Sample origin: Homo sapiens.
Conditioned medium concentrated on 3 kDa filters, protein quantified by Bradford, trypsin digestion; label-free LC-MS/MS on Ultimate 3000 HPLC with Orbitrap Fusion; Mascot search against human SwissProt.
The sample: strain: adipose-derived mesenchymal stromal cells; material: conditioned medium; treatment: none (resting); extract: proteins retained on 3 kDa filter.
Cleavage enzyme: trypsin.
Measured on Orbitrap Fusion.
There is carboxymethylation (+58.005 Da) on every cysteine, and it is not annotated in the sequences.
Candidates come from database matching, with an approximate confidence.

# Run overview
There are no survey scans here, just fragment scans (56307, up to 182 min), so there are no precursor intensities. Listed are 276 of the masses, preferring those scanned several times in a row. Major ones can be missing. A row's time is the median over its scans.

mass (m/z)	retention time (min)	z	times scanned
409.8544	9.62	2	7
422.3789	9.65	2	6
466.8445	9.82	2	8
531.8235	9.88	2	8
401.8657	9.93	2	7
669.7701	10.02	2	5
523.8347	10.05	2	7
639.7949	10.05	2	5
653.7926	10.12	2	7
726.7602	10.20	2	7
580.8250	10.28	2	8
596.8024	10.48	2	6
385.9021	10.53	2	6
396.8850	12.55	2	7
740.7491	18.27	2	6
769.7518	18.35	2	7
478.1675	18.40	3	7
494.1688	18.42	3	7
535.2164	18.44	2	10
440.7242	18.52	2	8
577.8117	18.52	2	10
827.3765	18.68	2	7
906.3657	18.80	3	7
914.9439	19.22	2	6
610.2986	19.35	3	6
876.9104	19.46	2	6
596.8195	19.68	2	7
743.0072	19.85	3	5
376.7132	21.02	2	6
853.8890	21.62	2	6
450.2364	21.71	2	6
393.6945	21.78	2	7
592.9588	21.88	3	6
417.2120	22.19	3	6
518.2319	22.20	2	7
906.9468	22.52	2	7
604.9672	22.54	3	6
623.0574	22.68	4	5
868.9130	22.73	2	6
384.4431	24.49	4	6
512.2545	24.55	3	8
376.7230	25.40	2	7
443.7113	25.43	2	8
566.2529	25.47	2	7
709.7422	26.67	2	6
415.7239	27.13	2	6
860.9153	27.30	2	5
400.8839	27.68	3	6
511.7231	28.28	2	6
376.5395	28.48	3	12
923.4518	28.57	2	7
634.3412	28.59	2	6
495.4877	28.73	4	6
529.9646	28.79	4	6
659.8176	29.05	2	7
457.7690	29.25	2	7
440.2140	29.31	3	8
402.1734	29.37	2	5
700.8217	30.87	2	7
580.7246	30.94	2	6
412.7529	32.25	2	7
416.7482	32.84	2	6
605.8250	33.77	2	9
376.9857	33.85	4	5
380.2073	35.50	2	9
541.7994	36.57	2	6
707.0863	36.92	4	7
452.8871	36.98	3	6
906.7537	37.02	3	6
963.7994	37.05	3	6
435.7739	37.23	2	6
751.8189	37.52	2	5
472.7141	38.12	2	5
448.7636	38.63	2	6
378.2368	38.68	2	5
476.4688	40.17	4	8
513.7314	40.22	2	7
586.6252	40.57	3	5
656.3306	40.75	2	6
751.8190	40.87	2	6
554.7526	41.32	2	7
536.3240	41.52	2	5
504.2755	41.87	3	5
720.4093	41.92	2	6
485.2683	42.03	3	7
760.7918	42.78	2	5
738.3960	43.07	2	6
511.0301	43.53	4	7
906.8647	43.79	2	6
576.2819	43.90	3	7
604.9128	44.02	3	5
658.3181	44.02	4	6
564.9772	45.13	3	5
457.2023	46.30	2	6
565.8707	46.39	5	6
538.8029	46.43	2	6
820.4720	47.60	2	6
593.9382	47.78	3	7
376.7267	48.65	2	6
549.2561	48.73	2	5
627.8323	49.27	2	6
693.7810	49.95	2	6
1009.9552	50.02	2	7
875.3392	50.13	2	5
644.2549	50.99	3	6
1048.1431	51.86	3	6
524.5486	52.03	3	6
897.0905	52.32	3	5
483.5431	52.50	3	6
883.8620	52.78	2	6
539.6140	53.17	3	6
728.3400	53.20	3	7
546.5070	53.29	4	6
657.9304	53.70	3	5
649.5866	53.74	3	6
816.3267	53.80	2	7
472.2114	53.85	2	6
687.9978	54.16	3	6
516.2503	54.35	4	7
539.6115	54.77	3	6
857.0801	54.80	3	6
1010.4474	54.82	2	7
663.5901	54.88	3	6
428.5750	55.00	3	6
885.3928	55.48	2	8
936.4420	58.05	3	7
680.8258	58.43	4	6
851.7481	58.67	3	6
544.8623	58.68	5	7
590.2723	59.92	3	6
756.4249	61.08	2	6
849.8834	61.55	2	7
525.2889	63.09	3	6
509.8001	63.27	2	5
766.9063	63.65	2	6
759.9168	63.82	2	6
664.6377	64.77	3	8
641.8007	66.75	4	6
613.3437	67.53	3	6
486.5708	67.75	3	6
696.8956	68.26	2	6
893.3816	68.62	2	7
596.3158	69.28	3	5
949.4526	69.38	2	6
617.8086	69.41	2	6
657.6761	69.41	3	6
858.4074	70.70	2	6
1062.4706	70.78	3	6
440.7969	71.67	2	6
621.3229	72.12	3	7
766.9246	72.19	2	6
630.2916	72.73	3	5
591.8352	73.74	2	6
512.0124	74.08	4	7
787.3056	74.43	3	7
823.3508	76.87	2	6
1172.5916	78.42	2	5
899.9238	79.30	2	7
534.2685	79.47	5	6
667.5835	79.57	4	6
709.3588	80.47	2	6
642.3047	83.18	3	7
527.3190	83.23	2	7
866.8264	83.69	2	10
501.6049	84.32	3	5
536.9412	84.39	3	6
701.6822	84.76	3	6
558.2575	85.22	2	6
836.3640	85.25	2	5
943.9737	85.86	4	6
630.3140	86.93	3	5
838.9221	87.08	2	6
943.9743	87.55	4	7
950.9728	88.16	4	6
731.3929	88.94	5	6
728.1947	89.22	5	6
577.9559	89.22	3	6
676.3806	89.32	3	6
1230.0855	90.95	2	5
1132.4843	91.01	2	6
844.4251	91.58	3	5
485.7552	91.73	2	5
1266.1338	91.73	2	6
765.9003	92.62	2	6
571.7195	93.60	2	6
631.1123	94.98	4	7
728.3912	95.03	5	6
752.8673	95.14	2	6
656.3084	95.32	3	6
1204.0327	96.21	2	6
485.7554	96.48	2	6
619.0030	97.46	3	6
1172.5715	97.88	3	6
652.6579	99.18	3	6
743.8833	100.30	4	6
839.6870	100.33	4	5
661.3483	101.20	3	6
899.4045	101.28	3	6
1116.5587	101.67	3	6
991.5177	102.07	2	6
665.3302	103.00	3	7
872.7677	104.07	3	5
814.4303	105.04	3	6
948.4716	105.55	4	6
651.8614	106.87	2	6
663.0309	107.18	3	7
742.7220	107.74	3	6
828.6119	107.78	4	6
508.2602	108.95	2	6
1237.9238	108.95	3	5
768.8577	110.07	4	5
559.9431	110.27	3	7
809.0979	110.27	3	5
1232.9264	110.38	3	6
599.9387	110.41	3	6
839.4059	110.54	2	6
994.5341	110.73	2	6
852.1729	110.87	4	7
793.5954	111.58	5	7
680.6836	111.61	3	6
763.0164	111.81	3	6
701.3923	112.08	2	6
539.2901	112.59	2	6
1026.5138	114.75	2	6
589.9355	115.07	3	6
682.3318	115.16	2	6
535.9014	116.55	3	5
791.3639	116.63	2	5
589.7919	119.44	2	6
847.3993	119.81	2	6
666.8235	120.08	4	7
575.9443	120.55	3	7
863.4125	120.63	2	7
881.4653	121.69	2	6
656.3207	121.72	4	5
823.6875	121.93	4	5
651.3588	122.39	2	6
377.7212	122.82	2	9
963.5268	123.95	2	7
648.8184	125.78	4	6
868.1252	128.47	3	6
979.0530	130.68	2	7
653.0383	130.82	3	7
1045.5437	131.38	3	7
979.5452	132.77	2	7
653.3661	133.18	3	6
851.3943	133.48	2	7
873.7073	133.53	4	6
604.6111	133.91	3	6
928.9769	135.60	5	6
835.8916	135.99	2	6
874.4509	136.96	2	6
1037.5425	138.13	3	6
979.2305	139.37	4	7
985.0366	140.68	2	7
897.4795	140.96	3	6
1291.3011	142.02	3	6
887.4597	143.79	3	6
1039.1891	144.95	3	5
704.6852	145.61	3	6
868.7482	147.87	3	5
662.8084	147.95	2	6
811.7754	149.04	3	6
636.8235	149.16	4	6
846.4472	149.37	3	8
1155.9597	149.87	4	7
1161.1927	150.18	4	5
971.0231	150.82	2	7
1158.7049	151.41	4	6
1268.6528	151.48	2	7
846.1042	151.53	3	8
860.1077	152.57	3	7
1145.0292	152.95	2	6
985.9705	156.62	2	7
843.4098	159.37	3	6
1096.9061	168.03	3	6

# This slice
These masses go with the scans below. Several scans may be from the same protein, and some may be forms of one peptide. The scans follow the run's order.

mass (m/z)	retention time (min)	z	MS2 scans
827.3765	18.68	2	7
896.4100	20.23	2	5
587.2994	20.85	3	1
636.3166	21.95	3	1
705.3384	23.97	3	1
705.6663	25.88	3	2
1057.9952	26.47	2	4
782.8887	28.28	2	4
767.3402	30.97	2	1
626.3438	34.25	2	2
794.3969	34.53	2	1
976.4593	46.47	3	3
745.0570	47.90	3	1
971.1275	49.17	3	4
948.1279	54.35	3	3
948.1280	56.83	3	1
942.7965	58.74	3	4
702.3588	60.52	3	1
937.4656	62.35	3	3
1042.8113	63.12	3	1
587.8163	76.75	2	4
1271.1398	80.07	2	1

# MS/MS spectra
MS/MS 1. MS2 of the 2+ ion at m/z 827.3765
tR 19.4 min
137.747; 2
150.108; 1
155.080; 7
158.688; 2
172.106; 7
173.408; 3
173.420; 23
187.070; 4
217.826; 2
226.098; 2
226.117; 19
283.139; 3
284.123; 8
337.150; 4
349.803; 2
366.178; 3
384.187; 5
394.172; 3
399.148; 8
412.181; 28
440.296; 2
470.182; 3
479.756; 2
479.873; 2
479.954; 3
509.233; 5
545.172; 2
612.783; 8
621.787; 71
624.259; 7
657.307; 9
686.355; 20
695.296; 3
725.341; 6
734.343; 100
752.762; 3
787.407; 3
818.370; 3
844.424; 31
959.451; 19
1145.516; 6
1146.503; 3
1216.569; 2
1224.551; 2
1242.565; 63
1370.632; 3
Call: GEPGAPGEN(deam)GTPGQTGAR - almost certain, 99%
From: Collagen alpha-2(I) chain (COL1A2, P08123)
Annotation: y7 (686.355), y8 (787.407), y9 (844.424), y10 (959.451), y12 (1145.516), y13 (1242.565), y13(2+) (621.787), y14(2+) (657.307), y15 (1370.632), y16(2+) (734.343), b2 (187.070), b3 (284.123), b5 (412.181), b6 (509.233), b8 (695.296), y13-H2O (1224.551), y13-H2O(2+) (612.783), y16-H2O(2+) (725.341), b5-H2O (394.172), a5 (384.187), precursor-H2O(2+) (818.370), internal PG (155.080), internal PGA (226.117), internal PGQ (283.139), internal PGEN(deam) (399.148)

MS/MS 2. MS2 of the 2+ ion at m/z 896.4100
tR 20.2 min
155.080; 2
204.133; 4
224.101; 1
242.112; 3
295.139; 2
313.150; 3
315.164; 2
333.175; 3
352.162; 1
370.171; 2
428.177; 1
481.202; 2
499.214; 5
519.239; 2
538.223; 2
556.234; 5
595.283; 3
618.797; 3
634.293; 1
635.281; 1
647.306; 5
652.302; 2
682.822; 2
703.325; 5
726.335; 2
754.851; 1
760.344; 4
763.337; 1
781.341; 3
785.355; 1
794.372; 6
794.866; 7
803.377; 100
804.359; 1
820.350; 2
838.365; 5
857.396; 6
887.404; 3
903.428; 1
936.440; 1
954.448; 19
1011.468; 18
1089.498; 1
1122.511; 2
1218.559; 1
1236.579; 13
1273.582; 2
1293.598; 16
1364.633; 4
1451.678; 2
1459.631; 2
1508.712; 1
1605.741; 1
Call: GEPGSAGPQGPPGPSGEEGK - almost certain, 99%
From: Collagen alpha-2(I) chain (COL1A2, P08123)
Annotation: y2 (204.133), y3 (333.175), y5 (519.239), y7 (703.325), y8 (760.344), y9 (857.396), y10 (954.448), y11 (1011.468), y13 (1236.579), y13(2+) (618.797), y14 (1293.598), y14(2+) (647.306), y15 (1364.633), y15(2+) (682.822), y16 (1451.678), y16(2+) (726.335), y17 (1508.712), y17(2+) (754.851), y18 (1605.741), y18(2+) (803.377), b5 (428.177), b6 (499.214), b7 (556.234), b9 (781.341), b10 (838.365), b13 (1089.498), b15 (1273.582), b17 (1459.631), y3-H2O (315.164), y10-H2O (936.440), y12-NH3 (1122.511), y13-H2O (1218.559), y18-H2O(2+) (794.372), y18-NH3(2+) (794.866), b6-H2O (481.202), b7-H2O (538.223), b8-H2O (635.281), b9-H2O (763.337), b10-H2O (820.350), precursor-H2O(2+) (887.404), internal PG (155.080), internal PGS-H2O (224.101), internal PGS (242.112), internal PGSA (313.150), internal PGSAG (370.171)

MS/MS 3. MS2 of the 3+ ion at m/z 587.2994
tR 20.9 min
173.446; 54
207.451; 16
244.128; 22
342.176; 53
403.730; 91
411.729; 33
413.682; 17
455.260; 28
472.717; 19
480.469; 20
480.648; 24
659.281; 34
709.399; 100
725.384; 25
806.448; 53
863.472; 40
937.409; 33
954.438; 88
Call: RGPNGEAGSAGPP(ox)GPPGLR - less likely, 20%; else RGPNGEAGSAGPPGPP(ox)GLR - less likely, 20%
The doubt is over which residue is modified.
From: Collagen alpha-2(I) chain (COL1A2, P08123), if the peptide is right
Annotation, assuming the first: y7 (709.399), y8 (806.448), y8(2+) (403.730), y9 (863.472), b11 (954.438), b11-NH3 (937.409)

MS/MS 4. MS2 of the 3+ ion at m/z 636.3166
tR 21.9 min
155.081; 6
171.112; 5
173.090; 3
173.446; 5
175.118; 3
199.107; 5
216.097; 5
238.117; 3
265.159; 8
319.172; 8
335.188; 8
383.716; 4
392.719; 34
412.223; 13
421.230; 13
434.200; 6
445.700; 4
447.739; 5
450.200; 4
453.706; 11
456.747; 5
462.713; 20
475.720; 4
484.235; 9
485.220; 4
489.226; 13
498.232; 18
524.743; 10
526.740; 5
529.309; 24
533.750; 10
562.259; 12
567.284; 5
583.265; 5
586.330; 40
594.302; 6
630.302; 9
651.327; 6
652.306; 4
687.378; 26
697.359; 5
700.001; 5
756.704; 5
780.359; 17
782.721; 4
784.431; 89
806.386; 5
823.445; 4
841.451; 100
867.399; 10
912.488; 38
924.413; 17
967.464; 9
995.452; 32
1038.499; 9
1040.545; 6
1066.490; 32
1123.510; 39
Call: GERGPPGESGAAGPTGPIGSR - almost certain, 99%
From: Collagen alpha-2(I) chain (COL1A2, P08123)
Annotation: y1 (175.118), y3 (319.172), y5 (529.309), y5(2+) (265.159), y6 (586.330), y7 (687.378), y8 (784.431), y8(2+) (392.719), y9 (841.451), y9(2+) (421.230), y10 (912.488), y10(2+) (456.747), y12 (1040.545), b6 (594.302), b7 (651.327), b8 (780.359), b9 (867.399), b9(2+) (434.200), b10 (924.413), b10(2+) (462.713), b11 (995.452), b11(2+) (498.232), b12 (1066.490), b12(2+) (533.750), b13 (1123.510), b13(2+) (562.259), y7-H2O(2+) (335.188), y8-H2O(2+) (383.716), y9-H2O (823.445), y9-H2O(2+) (412.223), y10-H2O(2+) (447.739), b10-H2O(2+) (453.706), b11-H2O(2+) (489.226), b12-H2O(2+) (524.743), b15-H2O(2+) (652.306), a11 (967.464), a12 (1038.499), internal GP (155.081), internal IG (171.112), internal PT (199.107), internal SGA (216.097)

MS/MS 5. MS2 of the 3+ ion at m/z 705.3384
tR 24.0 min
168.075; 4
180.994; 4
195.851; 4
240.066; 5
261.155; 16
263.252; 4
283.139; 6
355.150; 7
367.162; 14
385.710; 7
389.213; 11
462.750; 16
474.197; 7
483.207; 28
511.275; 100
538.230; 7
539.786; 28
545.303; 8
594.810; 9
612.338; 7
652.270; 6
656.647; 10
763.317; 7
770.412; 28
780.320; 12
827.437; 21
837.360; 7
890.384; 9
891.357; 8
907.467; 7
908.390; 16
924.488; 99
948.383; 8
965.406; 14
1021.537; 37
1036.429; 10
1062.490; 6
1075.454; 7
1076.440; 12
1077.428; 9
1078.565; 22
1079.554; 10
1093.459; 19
Call: GAPGPDGNNGAQGPPGPQGVQGGK - almost certain, 99%
From: Collagen alpha-2(I) chain (COL1A2, P08123)
Annotation: y3 (261.155), y4 (389.213), y6 (545.303), y8 (770.412), y8(2+) (385.710), y9 (827.437), y10 (924.488), y10(2+) (462.750), y11 (1021.537), y11(2+) (511.275), y12 (1078.565), y12(2+) (539.786), b4 (283.139), b9 (780.320), b10 (837.360), b11 (908.390), b12 (1036.429), b13 (1093.459), y10-NH3 (907.467), b11-H2O (890.384), b11-NH3 (891.357), b13-H2O (1075.454), b13-NH3 (1076.440), internal PGPD (367.162)

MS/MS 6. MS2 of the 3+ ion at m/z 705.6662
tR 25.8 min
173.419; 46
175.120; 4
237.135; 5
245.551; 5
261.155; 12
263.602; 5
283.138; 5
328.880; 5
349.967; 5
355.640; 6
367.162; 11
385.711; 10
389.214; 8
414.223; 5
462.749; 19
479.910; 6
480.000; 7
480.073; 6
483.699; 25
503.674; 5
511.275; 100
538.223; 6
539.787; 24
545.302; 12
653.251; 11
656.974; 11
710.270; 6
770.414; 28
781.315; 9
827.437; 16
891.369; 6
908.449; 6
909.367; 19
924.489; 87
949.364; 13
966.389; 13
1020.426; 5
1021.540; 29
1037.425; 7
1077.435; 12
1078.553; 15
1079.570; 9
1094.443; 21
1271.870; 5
Relative to scan 5, the neutral mass is about 0.98 Da heavier. Shared peaks include that scan's y8(2+), y9, y10, y10(2+), y11, y11(2+), y12 and y12(2+). Shifted by that mass: that scan's b9 to 781.315, b11 to 909.367, b12 to 1037.425, b13 to 1094.443.
Call: GAPGPDGNN(deam)GAQGPPGPQGVQGGK - more likely than not, 80%; else GAPGPDGN(deam)NGAQGPPGPQGVQGGK - less likely, 10%
The doubt is over which residue is modified.
From: Collagen alpha-2(I) chain (COL1A2, P08123)
Annotation, assuming the first: y3 (261.155), y4 (389.214), y6 (545.302), y8 (770.414), y8(2+) (385.711), y9 (827.437), y9(2+) (414.223), y10 (924.489), y10(2+) (462.749), y11 (1021.540), y11(2+) (511.275), y12 (1078.553), y12(2+) (539.787), b4 (283.138), b9 (781.315), b11 (909.367), b12 (1037.425), b13 (1094.443), b11-H2O (891.369), b13-NH3 (1077.435), internal PGPD (367.162), internal PGPDGN (538.223)

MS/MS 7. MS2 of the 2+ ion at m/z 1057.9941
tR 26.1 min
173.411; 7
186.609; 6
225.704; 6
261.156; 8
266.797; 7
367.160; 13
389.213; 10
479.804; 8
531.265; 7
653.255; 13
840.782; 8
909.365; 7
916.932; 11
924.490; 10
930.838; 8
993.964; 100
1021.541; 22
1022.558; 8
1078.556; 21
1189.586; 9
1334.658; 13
Relative to scan 5, the neutral mass is about 0.98 Da heavier. Shared peaks include that scan's y3, y4, y10, y11 and y12. Shifted by that mass: that scan's b11 to 909.365.
Call: GAPGPDGNN(deam)GAQGPPGPQGVQGGK - more likely than not, 80%; else GAPGPDGN(deam)NGAQGPPGPQGVQGGK - less likely, 10%
The doubt is over which residue is modified.
From: Collagen alpha-2(I) chain (COL1A2, P08123)
Annotation, assuming the first: y3 (261.156), y4 (389.213), y10 (924.490), y11 (1021.541), y12 (1078.556), y15 (1334.658), y20(2+) (916.932), y22(2+) (993.964), b11 (909.365), y12-NH3(2+) (531.265), y13-NH3 (1189.586), internal PGPD (367.160)

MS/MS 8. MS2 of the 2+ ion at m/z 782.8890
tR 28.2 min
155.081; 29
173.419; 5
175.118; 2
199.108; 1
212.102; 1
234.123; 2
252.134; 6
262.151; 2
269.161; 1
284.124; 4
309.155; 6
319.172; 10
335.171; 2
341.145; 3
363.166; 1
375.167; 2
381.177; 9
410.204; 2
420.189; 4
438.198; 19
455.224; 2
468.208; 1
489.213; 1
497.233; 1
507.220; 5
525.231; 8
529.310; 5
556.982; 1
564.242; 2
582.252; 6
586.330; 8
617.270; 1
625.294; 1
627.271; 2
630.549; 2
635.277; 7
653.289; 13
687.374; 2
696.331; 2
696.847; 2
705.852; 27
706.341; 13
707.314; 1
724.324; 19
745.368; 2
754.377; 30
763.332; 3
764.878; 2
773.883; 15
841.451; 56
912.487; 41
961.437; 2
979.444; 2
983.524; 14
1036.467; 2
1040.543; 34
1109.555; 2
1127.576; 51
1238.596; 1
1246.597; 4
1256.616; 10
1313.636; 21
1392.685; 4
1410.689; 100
Compared with scan 4, this peptide measures about 342.16 Da lighter. Shared peaks include that scan's y1, y3, y5, y6, y7, y9, y10 and y12. Shifted by that mass: that scan's b6 to 252.134 (b3 here), b7 to 309.155 (b4 here), b8 to 438.198 (b5 here), b9 to 525.231 (b6 here), b10 to 582.252 (b7 here).
Call: GPPGESGAAGPTGPIGSR - almost certain, 99%
From: Collagen alpha-2(I) chain (COL1A2, P08123)
Annotation: y1 (175.118), y2 (262.151), y3 (319.172), y5 (529.310), y6 (586.330), y7 (687.374), y9 (841.451), y10 (912.487), y11 (983.524), y12 (1040.543), y13 (1127.576), y14 (1256.616), y15 (1313.636), y16 (1410.689), y16(2+) (705.852), y17(2+) (754.377), b2 (155.081), b3 (252.134), b4 (309.155), b5 (438.198), b6 (525.231), b7 (582.252), b8 (653.289), b9 (724.324), b12 (979.444), b13 (1036.467), b15 (1246.597), y13-H2O (1109.555), y14-H2O (1238.596), y16-H2O (1392.685), y16-H2O(2+) (696.847), y17-H2O(2+) (745.368), b3-H2O (234.123), b5-H2O (420.189), b6-H2O (507.220), b7-H2O (564.242), b8-H2O (635.277), b10-H2O (763.332), b12-H2O (961.437), a5 (410.204), a6 (497.233), a8 (625.294), a9 (696.331), precursor-H2O(2+) (773.883), internal PT (199.108), internal PGE (284.124), internal PPGE (381.177), internal PPGES (468.208)

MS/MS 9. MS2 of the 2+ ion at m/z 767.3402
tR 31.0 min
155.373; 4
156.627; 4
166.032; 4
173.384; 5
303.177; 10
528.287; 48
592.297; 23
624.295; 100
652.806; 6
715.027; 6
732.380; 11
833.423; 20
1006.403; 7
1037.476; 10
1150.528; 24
Call: GDGGPP(ox)GM(ox)TGFPGAAGR - more likely than not, 75%
From: Collagen alpha-2(I) chain (COL1A2, P08123), if the peptide is right
Annotation: y3 (303.177), y6 (528.287), y8 (732.380), y9 (833.423), y11 (1037.476), y12 (1150.528), y13(2+) (624.295), y14(2+) (652.806), y13-CH4SO(2+) (592.297)

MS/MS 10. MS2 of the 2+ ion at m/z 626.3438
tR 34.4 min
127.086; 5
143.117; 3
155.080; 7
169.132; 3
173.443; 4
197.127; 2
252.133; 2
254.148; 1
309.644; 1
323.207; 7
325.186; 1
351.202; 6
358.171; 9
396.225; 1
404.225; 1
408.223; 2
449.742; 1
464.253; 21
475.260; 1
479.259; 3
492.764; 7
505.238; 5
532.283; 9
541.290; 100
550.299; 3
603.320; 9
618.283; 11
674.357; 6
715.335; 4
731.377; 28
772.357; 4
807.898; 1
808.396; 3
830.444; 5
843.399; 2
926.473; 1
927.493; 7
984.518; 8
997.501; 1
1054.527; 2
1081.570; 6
Call: GIPGPVGAAGATGAR - almost certain, 99%
From: Collagen alpha-2(I) chain (COL1A2, P08123)
Annotation: y4 (404.225), y5 (475.260), y6 (532.283), y7 (603.320), y8 (674.357), y9 (731.377), y10 (830.444), y11 (927.493), y11(2+) (464.253), y12 (984.518), y12(2+) (492.764), y13 (1081.570), y13(2+) (541.290), b4 (325.186), a2 (143.117), internal PG-CO (127.086), internal PG (155.080), internal PV-CO (169.132), internal PV (197.127), internal PGP (252.133), internal GPV (254.148), internal PGPV (351.202), internal PVGAA (396.225), internal PGPVG (408.223), internal PGPVGA (479.259)

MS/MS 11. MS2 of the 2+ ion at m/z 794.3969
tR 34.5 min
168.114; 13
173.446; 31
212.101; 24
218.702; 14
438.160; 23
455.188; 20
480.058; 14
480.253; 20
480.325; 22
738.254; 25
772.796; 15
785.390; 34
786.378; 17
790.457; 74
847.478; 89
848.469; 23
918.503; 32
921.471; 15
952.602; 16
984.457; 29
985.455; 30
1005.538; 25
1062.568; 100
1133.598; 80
Call: GPNGEAGSAGPPGPPGLR - highly likely, 90%
From: Collagen alpha-2(I) chain (COL1A2, P08123)
Annotation: y8 (790.457), y9 (847.478), y11 (1005.538), y12 (1062.568), y13 (1133.598), b5 (455.188), b5-NH3 (438.160), precursor-H2O(2+) (785.390), internal PN (212.101)

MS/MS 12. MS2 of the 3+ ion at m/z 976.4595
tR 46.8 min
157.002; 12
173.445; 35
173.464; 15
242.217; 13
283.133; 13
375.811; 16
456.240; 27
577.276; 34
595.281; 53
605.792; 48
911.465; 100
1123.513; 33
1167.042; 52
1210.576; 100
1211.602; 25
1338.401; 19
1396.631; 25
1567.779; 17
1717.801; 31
Call: GPP(ox)GAAGAPGPQGFQGPAGEP(ox)GEPGQTGPAGAR - less likely, 35%
From: Collagen alpha-2(I) chain (COL1A2, P08123), if the peptide is right
Annotation: y10 (911.465), y10(2+) (456.240), y13 (1210.576), y13(2+) (605.792), y15 (1396.631), y25(2+) (1167.042), b8 (595.281), b20 (1717.801), b8-H2O (577.276)

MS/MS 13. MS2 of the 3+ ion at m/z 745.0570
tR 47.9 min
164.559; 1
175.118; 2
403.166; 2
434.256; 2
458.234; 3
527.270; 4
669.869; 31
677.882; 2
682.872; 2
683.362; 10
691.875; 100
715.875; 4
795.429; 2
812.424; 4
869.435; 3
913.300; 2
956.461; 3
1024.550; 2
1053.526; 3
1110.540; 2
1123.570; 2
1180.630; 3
Call: KGEPGVVGAVGTAGPSGPSGLPGER - highly likely, 90%
From: Collagen alpha-2(I) chain (COL1A2, P08123)
Annotation: y1 (175.118), y4 (458.234), y8 (812.424), y9 (869.435), y10 (956.461), y11 (1053.526), y11(2+) (527.270), y12 (1110.540), b9 (795.429), b14 (1180.630), b16(2+) (682.872)

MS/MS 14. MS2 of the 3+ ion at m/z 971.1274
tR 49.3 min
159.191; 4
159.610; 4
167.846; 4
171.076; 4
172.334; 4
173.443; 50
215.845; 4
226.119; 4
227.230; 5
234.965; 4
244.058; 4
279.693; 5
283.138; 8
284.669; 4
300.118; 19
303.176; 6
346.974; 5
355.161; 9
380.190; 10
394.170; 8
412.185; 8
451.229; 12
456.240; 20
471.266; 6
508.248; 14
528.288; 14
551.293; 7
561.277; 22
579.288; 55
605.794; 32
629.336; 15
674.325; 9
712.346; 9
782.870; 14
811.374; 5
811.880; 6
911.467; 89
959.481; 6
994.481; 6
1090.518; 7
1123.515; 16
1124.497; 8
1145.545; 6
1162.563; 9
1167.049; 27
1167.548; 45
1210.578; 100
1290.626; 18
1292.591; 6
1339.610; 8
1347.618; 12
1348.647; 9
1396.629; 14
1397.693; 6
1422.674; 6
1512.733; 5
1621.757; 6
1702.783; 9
Call: GPPGAAGAPGPQGFQGPAGEP(ox)GEPGQTGPAGAR - about even, 40%
From: Collagen alpha-2(I) chain (COL1A2, P08123), if the peptide is right
Annotation: y3 (303.176), y5 (471.266), y6 (528.288), y7 (629.336), y10 (911.467), y10(2+) (456.240), y13 (1210.578), y13(2+) (605.794), y14 (1339.610), y15 (1396.629), y17(2+) (782.870), y18 (1621.757), y18(2+) (811.374), y25(2+) (1167.049), b5 (380.190), b6 (451.229), b7 (508.248), b8 (579.288), b14 (1162.563), b15 (1290.626), b8-H2O (561.277), b14-NH3 (1145.545), a8 (551.293), internal P(ox)G (171.076), internal PQ (226.119), internal GPQ (283.138), internal GEP(ox) (300.118), internal PAGE (355.161), y18(2+) iso1 (811.880), y25(2+) iso1 (1167.548)

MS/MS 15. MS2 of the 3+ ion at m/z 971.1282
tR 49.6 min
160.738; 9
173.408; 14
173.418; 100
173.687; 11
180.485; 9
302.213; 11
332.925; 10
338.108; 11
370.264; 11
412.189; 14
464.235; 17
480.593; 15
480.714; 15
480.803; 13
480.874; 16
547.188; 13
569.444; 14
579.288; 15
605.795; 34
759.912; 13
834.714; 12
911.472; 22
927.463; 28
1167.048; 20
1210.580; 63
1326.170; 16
Call: GPPGAAGAPGPQGFQGPAGEPGEP(ox)GQTGPAGAR - less likely, 30%
From: Collagen alpha-2(I) chain (COL1A2, P08123), if the peptide is right
Annotation: y10 (927.463), y10(2+) (464.235), y13 (1210.580), y13(2+) (605.795), y25(2+) (1167.048), b8 (579.288)

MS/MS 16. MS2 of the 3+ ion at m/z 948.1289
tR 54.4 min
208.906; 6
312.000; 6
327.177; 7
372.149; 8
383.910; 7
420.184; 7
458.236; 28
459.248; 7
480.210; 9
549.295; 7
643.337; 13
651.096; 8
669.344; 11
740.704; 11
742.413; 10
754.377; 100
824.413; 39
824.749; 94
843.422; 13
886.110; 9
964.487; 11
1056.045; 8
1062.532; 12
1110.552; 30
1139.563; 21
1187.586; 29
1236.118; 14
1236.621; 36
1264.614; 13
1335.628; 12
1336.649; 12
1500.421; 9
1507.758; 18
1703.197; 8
Call: GEQGPPGPP(ox)GFQGLP(ox)GPSGPAGEVGKPGER - less likely, 35%
From: Collagen alpha-2(I) chain (COL1A2, P08123), if the peptide is right
Annotation: y4 (458.236), y7 (742.413), y14(2+) (669.344), y16 (1507.758), y16(2+) (754.377), y23(2+) (1110.552), y25(2+) (1187.586), y26(2+) (1236.118), y27(2+) (1264.614), y27(3+) (843.422), y28(3+) (886.110), b4 (372.149), b14 (1335.628), y26(2+) iso1 (1236.621)

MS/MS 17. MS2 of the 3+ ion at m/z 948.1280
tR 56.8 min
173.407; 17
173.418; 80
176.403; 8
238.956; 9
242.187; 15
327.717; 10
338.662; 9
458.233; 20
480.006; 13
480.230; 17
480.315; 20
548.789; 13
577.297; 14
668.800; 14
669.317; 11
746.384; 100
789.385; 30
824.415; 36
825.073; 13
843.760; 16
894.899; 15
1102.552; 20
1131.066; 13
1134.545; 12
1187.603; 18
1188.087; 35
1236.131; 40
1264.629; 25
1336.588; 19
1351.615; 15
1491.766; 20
Call: GEQGPP(ox)GPP(ox)GFQGLPGPSGPAGEVGKPGER - less likely, 35%
From: Collagen alpha-2(I) chain (COL1A2, P08123), if the peptide is right
Annotation: y4 (458.233), y11(2+) (548.789), y12(2+) (577.297), y16 (1491.766), y16(2+) (746.384), y23(2+) (1102.552), y24(2+) (1131.066), y25(2+) (1187.603), y26(2+) (1236.131), y27(2+) (1264.629), b14 (1351.615)

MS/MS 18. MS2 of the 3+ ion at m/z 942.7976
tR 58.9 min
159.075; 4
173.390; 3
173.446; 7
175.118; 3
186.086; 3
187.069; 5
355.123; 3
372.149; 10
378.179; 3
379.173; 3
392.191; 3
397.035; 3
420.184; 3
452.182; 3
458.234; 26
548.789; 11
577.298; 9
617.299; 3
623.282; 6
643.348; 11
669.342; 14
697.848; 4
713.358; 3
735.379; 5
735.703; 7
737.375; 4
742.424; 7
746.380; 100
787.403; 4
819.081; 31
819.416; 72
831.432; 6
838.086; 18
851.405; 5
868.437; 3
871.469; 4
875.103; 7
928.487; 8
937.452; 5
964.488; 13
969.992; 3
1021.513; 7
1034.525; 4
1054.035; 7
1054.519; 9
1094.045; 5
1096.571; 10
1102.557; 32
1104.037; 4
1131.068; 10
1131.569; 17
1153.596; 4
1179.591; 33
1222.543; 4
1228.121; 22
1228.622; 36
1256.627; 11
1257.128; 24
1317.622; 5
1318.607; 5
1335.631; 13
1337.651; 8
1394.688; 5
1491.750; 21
Call: GEQGPPGPP(ox)GFQGLPGPSGPAGEVGKPGER - more likely than not, 70%
From: Collagen alpha-2(I) chain (COL1A2, P08123), if the peptide is right
Annotation: y1 (175.118), y4 (458.234), y6 (643.348), y7 (742.424), y8 (871.469), y9 (928.487), y11 (1096.571), y11(2+) (548.789), y12 (1153.596), y12(2+) (577.298), y14(2+) (669.342), y15 (1394.688), y15(2+) (697.848), y16 (1491.750), y16(2+) (746.380), y18(2+) (831.432), y22(2+) (1054.035), y23(2+) (1102.557), y24(2+) (1131.068), y25(2+) (1179.591), y26(2+) (1228.121), y27(2+) (1256.627), y27(3+) (838.086), b2 (187.069), b4 (372.149), b7 (623.282), b13 (1222.543), b14 (1335.631), y16-H2O(2+) (737.375), y23-NH3(2+) (1094.045), b4-NH3 (355.123), b5-NH3 (452.182), b14-H2O (1317.622), b14-NH3 (1318.607), a2 (159.075), internal QG (186.086), y24(2+) iso1 (1131.569), y26(2+) iso1 (1228.622), y27(2+) iso1 (1257.128)

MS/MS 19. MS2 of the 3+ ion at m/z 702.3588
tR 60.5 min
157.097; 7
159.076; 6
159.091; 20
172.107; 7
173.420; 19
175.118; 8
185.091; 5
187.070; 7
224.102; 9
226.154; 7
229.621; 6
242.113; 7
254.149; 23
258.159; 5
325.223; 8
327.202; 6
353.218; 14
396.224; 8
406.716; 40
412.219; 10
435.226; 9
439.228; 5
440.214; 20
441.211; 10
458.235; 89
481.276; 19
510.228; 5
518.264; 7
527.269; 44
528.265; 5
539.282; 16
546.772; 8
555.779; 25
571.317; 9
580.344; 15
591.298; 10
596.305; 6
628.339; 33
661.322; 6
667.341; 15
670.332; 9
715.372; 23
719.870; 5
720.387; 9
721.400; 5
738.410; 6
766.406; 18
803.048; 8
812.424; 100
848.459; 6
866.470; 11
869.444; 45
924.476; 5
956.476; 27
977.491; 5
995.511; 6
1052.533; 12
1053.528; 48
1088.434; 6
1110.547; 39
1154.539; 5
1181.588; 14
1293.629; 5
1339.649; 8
Relative to scan 13, this peptide measures about 128.09 Da lighter. Shared peaks include scan 13's y1, y4, y8, y9, y10, y11, y11(2+) and y12. Moved by the same mass: that scan's b9 to 667.341 (b8 here), b14 to 1052.533 (b13 here).
Call: GEPGVVGAVGTAGPSGPSGLPGER - almost certain, 99%
From: Collagen alpha-2(I) chain (COL1A2, P08123)
Annotation: y1 (175.118), y4 (458.235), y4(2+) (229.621), y5 (571.317), y6 (628.339), y7 (715.372), y8 (812.424), y8(2+) (406.716), y9 (869.444), y9(2+) (435.226), y10 (956.476), y11 (1053.528), y11(2+) (527.269), y12 (1110.547), y12(2+) (555.779), y13 (1181.588), y13(2+) (591.298), y15 (1339.649), y15(2+) (670.332), y16(2+) (719.870), b2 (187.070), b5 (440.214), b6 (539.282), b7 (596.305), b8 (667.341), b9 (766.406), b11 (924.476), b12 (995.511), b13 (1052.533), b16 (1293.629), y4-NH3 (441.211), y11-H2O(2+) (518.264), y12-H2O(2+) (546.772), y15-H2O(2+) (661.322), a2 (159.076), a5 (412.219), a9 (738.410), internal GV (157.097), internal PS (185.091), internal GPS-H2O (224.102), internal GPS (242.113), internal PGV (254.149), internal VVGA (327.202), internal PGVV (353.218), internal PGVVGA (481.276)

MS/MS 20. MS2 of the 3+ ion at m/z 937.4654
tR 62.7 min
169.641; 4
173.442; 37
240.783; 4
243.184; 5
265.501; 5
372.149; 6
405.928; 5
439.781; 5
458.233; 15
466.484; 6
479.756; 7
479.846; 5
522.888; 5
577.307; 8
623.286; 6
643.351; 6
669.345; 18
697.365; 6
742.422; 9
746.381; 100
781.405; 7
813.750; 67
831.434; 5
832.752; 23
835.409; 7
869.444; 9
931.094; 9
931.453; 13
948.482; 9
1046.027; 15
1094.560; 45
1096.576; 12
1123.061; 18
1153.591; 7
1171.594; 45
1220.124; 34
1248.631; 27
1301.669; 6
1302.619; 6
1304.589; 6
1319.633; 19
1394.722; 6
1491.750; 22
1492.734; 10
Call: GEQGPPGPPGFQGLPGPSGPAGEVGKPGER - almost certain, 99%
From: Collagen alpha-2(I) chain (COL1A2, P08123)
Annotation: y4 (458.233), y6 (643.351), y7 (742.422), y11 (1096.576), y12 (1153.591), y12(2+) (577.307), y14(2+) (669.345), y15 (1394.722), y16 (1491.750), y16(2+) (746.381), y18(2+) (831.434), y22(2+) (1046.027), y23(2+) (1094.560), y24(2+) (1123.061), y25(2+) (1171.594), y26(2+) (1220.124), y27(2+) (1248.631), y27(3+) (832.752), b4 (372.149), b7 (623.286), b14 (1319.633), b14-NH3 (1302.619), precursor-H2O(3+) (931.453)

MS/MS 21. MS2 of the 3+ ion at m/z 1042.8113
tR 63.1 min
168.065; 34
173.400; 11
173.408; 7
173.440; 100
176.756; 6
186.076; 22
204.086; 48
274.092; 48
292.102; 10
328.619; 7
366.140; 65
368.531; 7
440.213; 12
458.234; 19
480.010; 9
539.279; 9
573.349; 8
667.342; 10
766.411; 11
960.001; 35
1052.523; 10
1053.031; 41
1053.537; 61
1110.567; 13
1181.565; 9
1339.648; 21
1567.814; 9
Call: not identified

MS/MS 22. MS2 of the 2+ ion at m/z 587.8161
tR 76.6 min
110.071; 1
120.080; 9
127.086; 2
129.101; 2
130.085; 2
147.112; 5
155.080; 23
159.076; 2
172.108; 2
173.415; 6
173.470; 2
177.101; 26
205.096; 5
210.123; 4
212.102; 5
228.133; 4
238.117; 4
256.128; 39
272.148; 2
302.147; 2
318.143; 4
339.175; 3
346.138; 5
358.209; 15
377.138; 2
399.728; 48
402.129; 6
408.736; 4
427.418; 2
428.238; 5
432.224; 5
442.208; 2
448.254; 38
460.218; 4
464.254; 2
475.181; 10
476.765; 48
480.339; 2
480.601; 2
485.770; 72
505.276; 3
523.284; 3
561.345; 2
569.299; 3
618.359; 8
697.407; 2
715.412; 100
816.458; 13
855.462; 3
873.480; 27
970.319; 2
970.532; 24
Call: GFPGTPGLPGFK - almost certain, 99%
From: Collagen alpha-2(I) chain (COL1A2, P08123)
Annotation: y1 (147.112), y4 (448.254), y6 (618.359), y7 (715.412), y7(2+) (358.209), y8 (816.458), y8(2+) (408.736), y9 (873.480), y10 (970.532), y10(2+) (485.770), b2 (205.096), b3 (302.147), b5 (460.218), y1-H2O (129.101), y1-NH3 (130.085), y8-H2O(2+) (399.728), y9-H2O (855.462), y9-H2O(2+) (428.238), y10-H2O(2+) (476.765), b5-H2O (442.208), a2 (177.101), a5 (432.224), internal PG-CO (127.086), internal PG (155.080), internal GT (159.076), internal PGT-H2O (238.117), internal PGT (256.128), internal PGTPGL (523.284), F immonium (120.080)

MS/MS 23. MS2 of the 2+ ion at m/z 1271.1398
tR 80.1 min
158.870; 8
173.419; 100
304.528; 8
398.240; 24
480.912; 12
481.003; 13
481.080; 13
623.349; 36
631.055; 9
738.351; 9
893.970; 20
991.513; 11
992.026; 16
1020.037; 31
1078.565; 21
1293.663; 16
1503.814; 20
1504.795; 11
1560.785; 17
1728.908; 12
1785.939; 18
Call: GSDGSVGPVGPAGPIGSAGPPGFPGAPGPK - highly likely, 90%
From: Collagen alpha-2(I) chain (COL1A2, P08123)
Annotation: y4 (398.240), y7 (623.349), y12 (1078.565), y15 (1293.663), y17 (1503.814), y20 (1728.908), y21 (1785.939), y23(2+) (991.513), y24(2+) (1020.037), b9-H2O (738.351)

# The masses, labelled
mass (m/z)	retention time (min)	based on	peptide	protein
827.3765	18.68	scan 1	GEPGAPGEN(deam)GTPGQTGAR	COL1A2
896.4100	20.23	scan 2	GEPGSAGPQGPPGPSGEEGK	COL1A2
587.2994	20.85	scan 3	RGPNGEAGSAGPP(ox)GPPGLR (only a guess)	COL1A2, if the peptide is right
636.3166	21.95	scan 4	GERGPPGESGAAGPTGPIGSR	COL1A2
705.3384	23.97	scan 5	GAPGPDGNNGAQGPPGPQGVQGGK	COL1A2
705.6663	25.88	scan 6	GAPGPDGNN(deam)GAQGPPGPQGVQGGK (site uncertain)	COL1A2
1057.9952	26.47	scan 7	GAPGPDGNN(deam)GAQGPPGPQGVQGGK (site uncertain)	COL1A2
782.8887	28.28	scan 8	GPPGESGAAGPTGPIGSR	COL1A2
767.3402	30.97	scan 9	GDGGPP(ox)GM(ox)TGFPGAAGR (uncertain)	COL1A2, if the peptide is right
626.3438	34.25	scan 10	GIPGPVGAAGATGAR	COL1A2
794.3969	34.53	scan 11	GPNGEAGSAGPPGPPGLR	COL1A2
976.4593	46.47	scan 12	GPP(ox)GAAGAPGPQGFQGPAGEP(ox)GEPGQTGPAGAR (only a guess)	COL1A2, if the peptide is right
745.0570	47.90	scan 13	KGEPGVVGAVGTAGPSGPSGLPGER	COL1A2
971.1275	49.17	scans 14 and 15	GPPGAAGAPGPQGFQGPAGEP(ox)GEPGQTGPAGAR (only a guess)	COL1A2, if the peptide is right
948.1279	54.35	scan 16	GEQGPPGPP(ox)GFQGLP(ox)GPSGPAGEVGKPGER (only a guess)	COL1A2, if the peptide is right
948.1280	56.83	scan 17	GEQGPP(ox)GPP(ox)GFQGLPGPSGPAGEVGKPGER (only a guess)	COL1A2, if the peptide is right
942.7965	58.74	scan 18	GEQGPPGPP(ox)GFQGLPGPSGPAGEVGKPGER (uncertain)	COL1A2, if the peptide is right
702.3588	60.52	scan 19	GEPGVVGAVGTAGPSGPSGLPGER	COL1A2
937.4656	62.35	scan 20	GEQGPPGPPGFQGLPGPSGPAGEVGKPGER	COL1A2
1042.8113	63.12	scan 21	not assigned	-
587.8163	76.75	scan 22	GFPGTPGLPGFK	COL1A2
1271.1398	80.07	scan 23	GSDGSVGPVGPAGPIGSAGPPGFPGAPGPK	COL1A2

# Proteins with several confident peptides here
- Scans 1, 2, 4, 5, 6, 7, 8, 10, 11, 13, 19, 20, 22 and 23: 12 peptides of Collagen alpha-2(I) chain (COL1A2, P08123). These scans cover residues 166-177, 199-216, 235-264, 328-342, 361-380, 382-399, 520-573, 589-609 and 621-645 of its 1366 residues. Scans 3, 9, 12, 14, 15, 16, 17 and 18 may belong here too.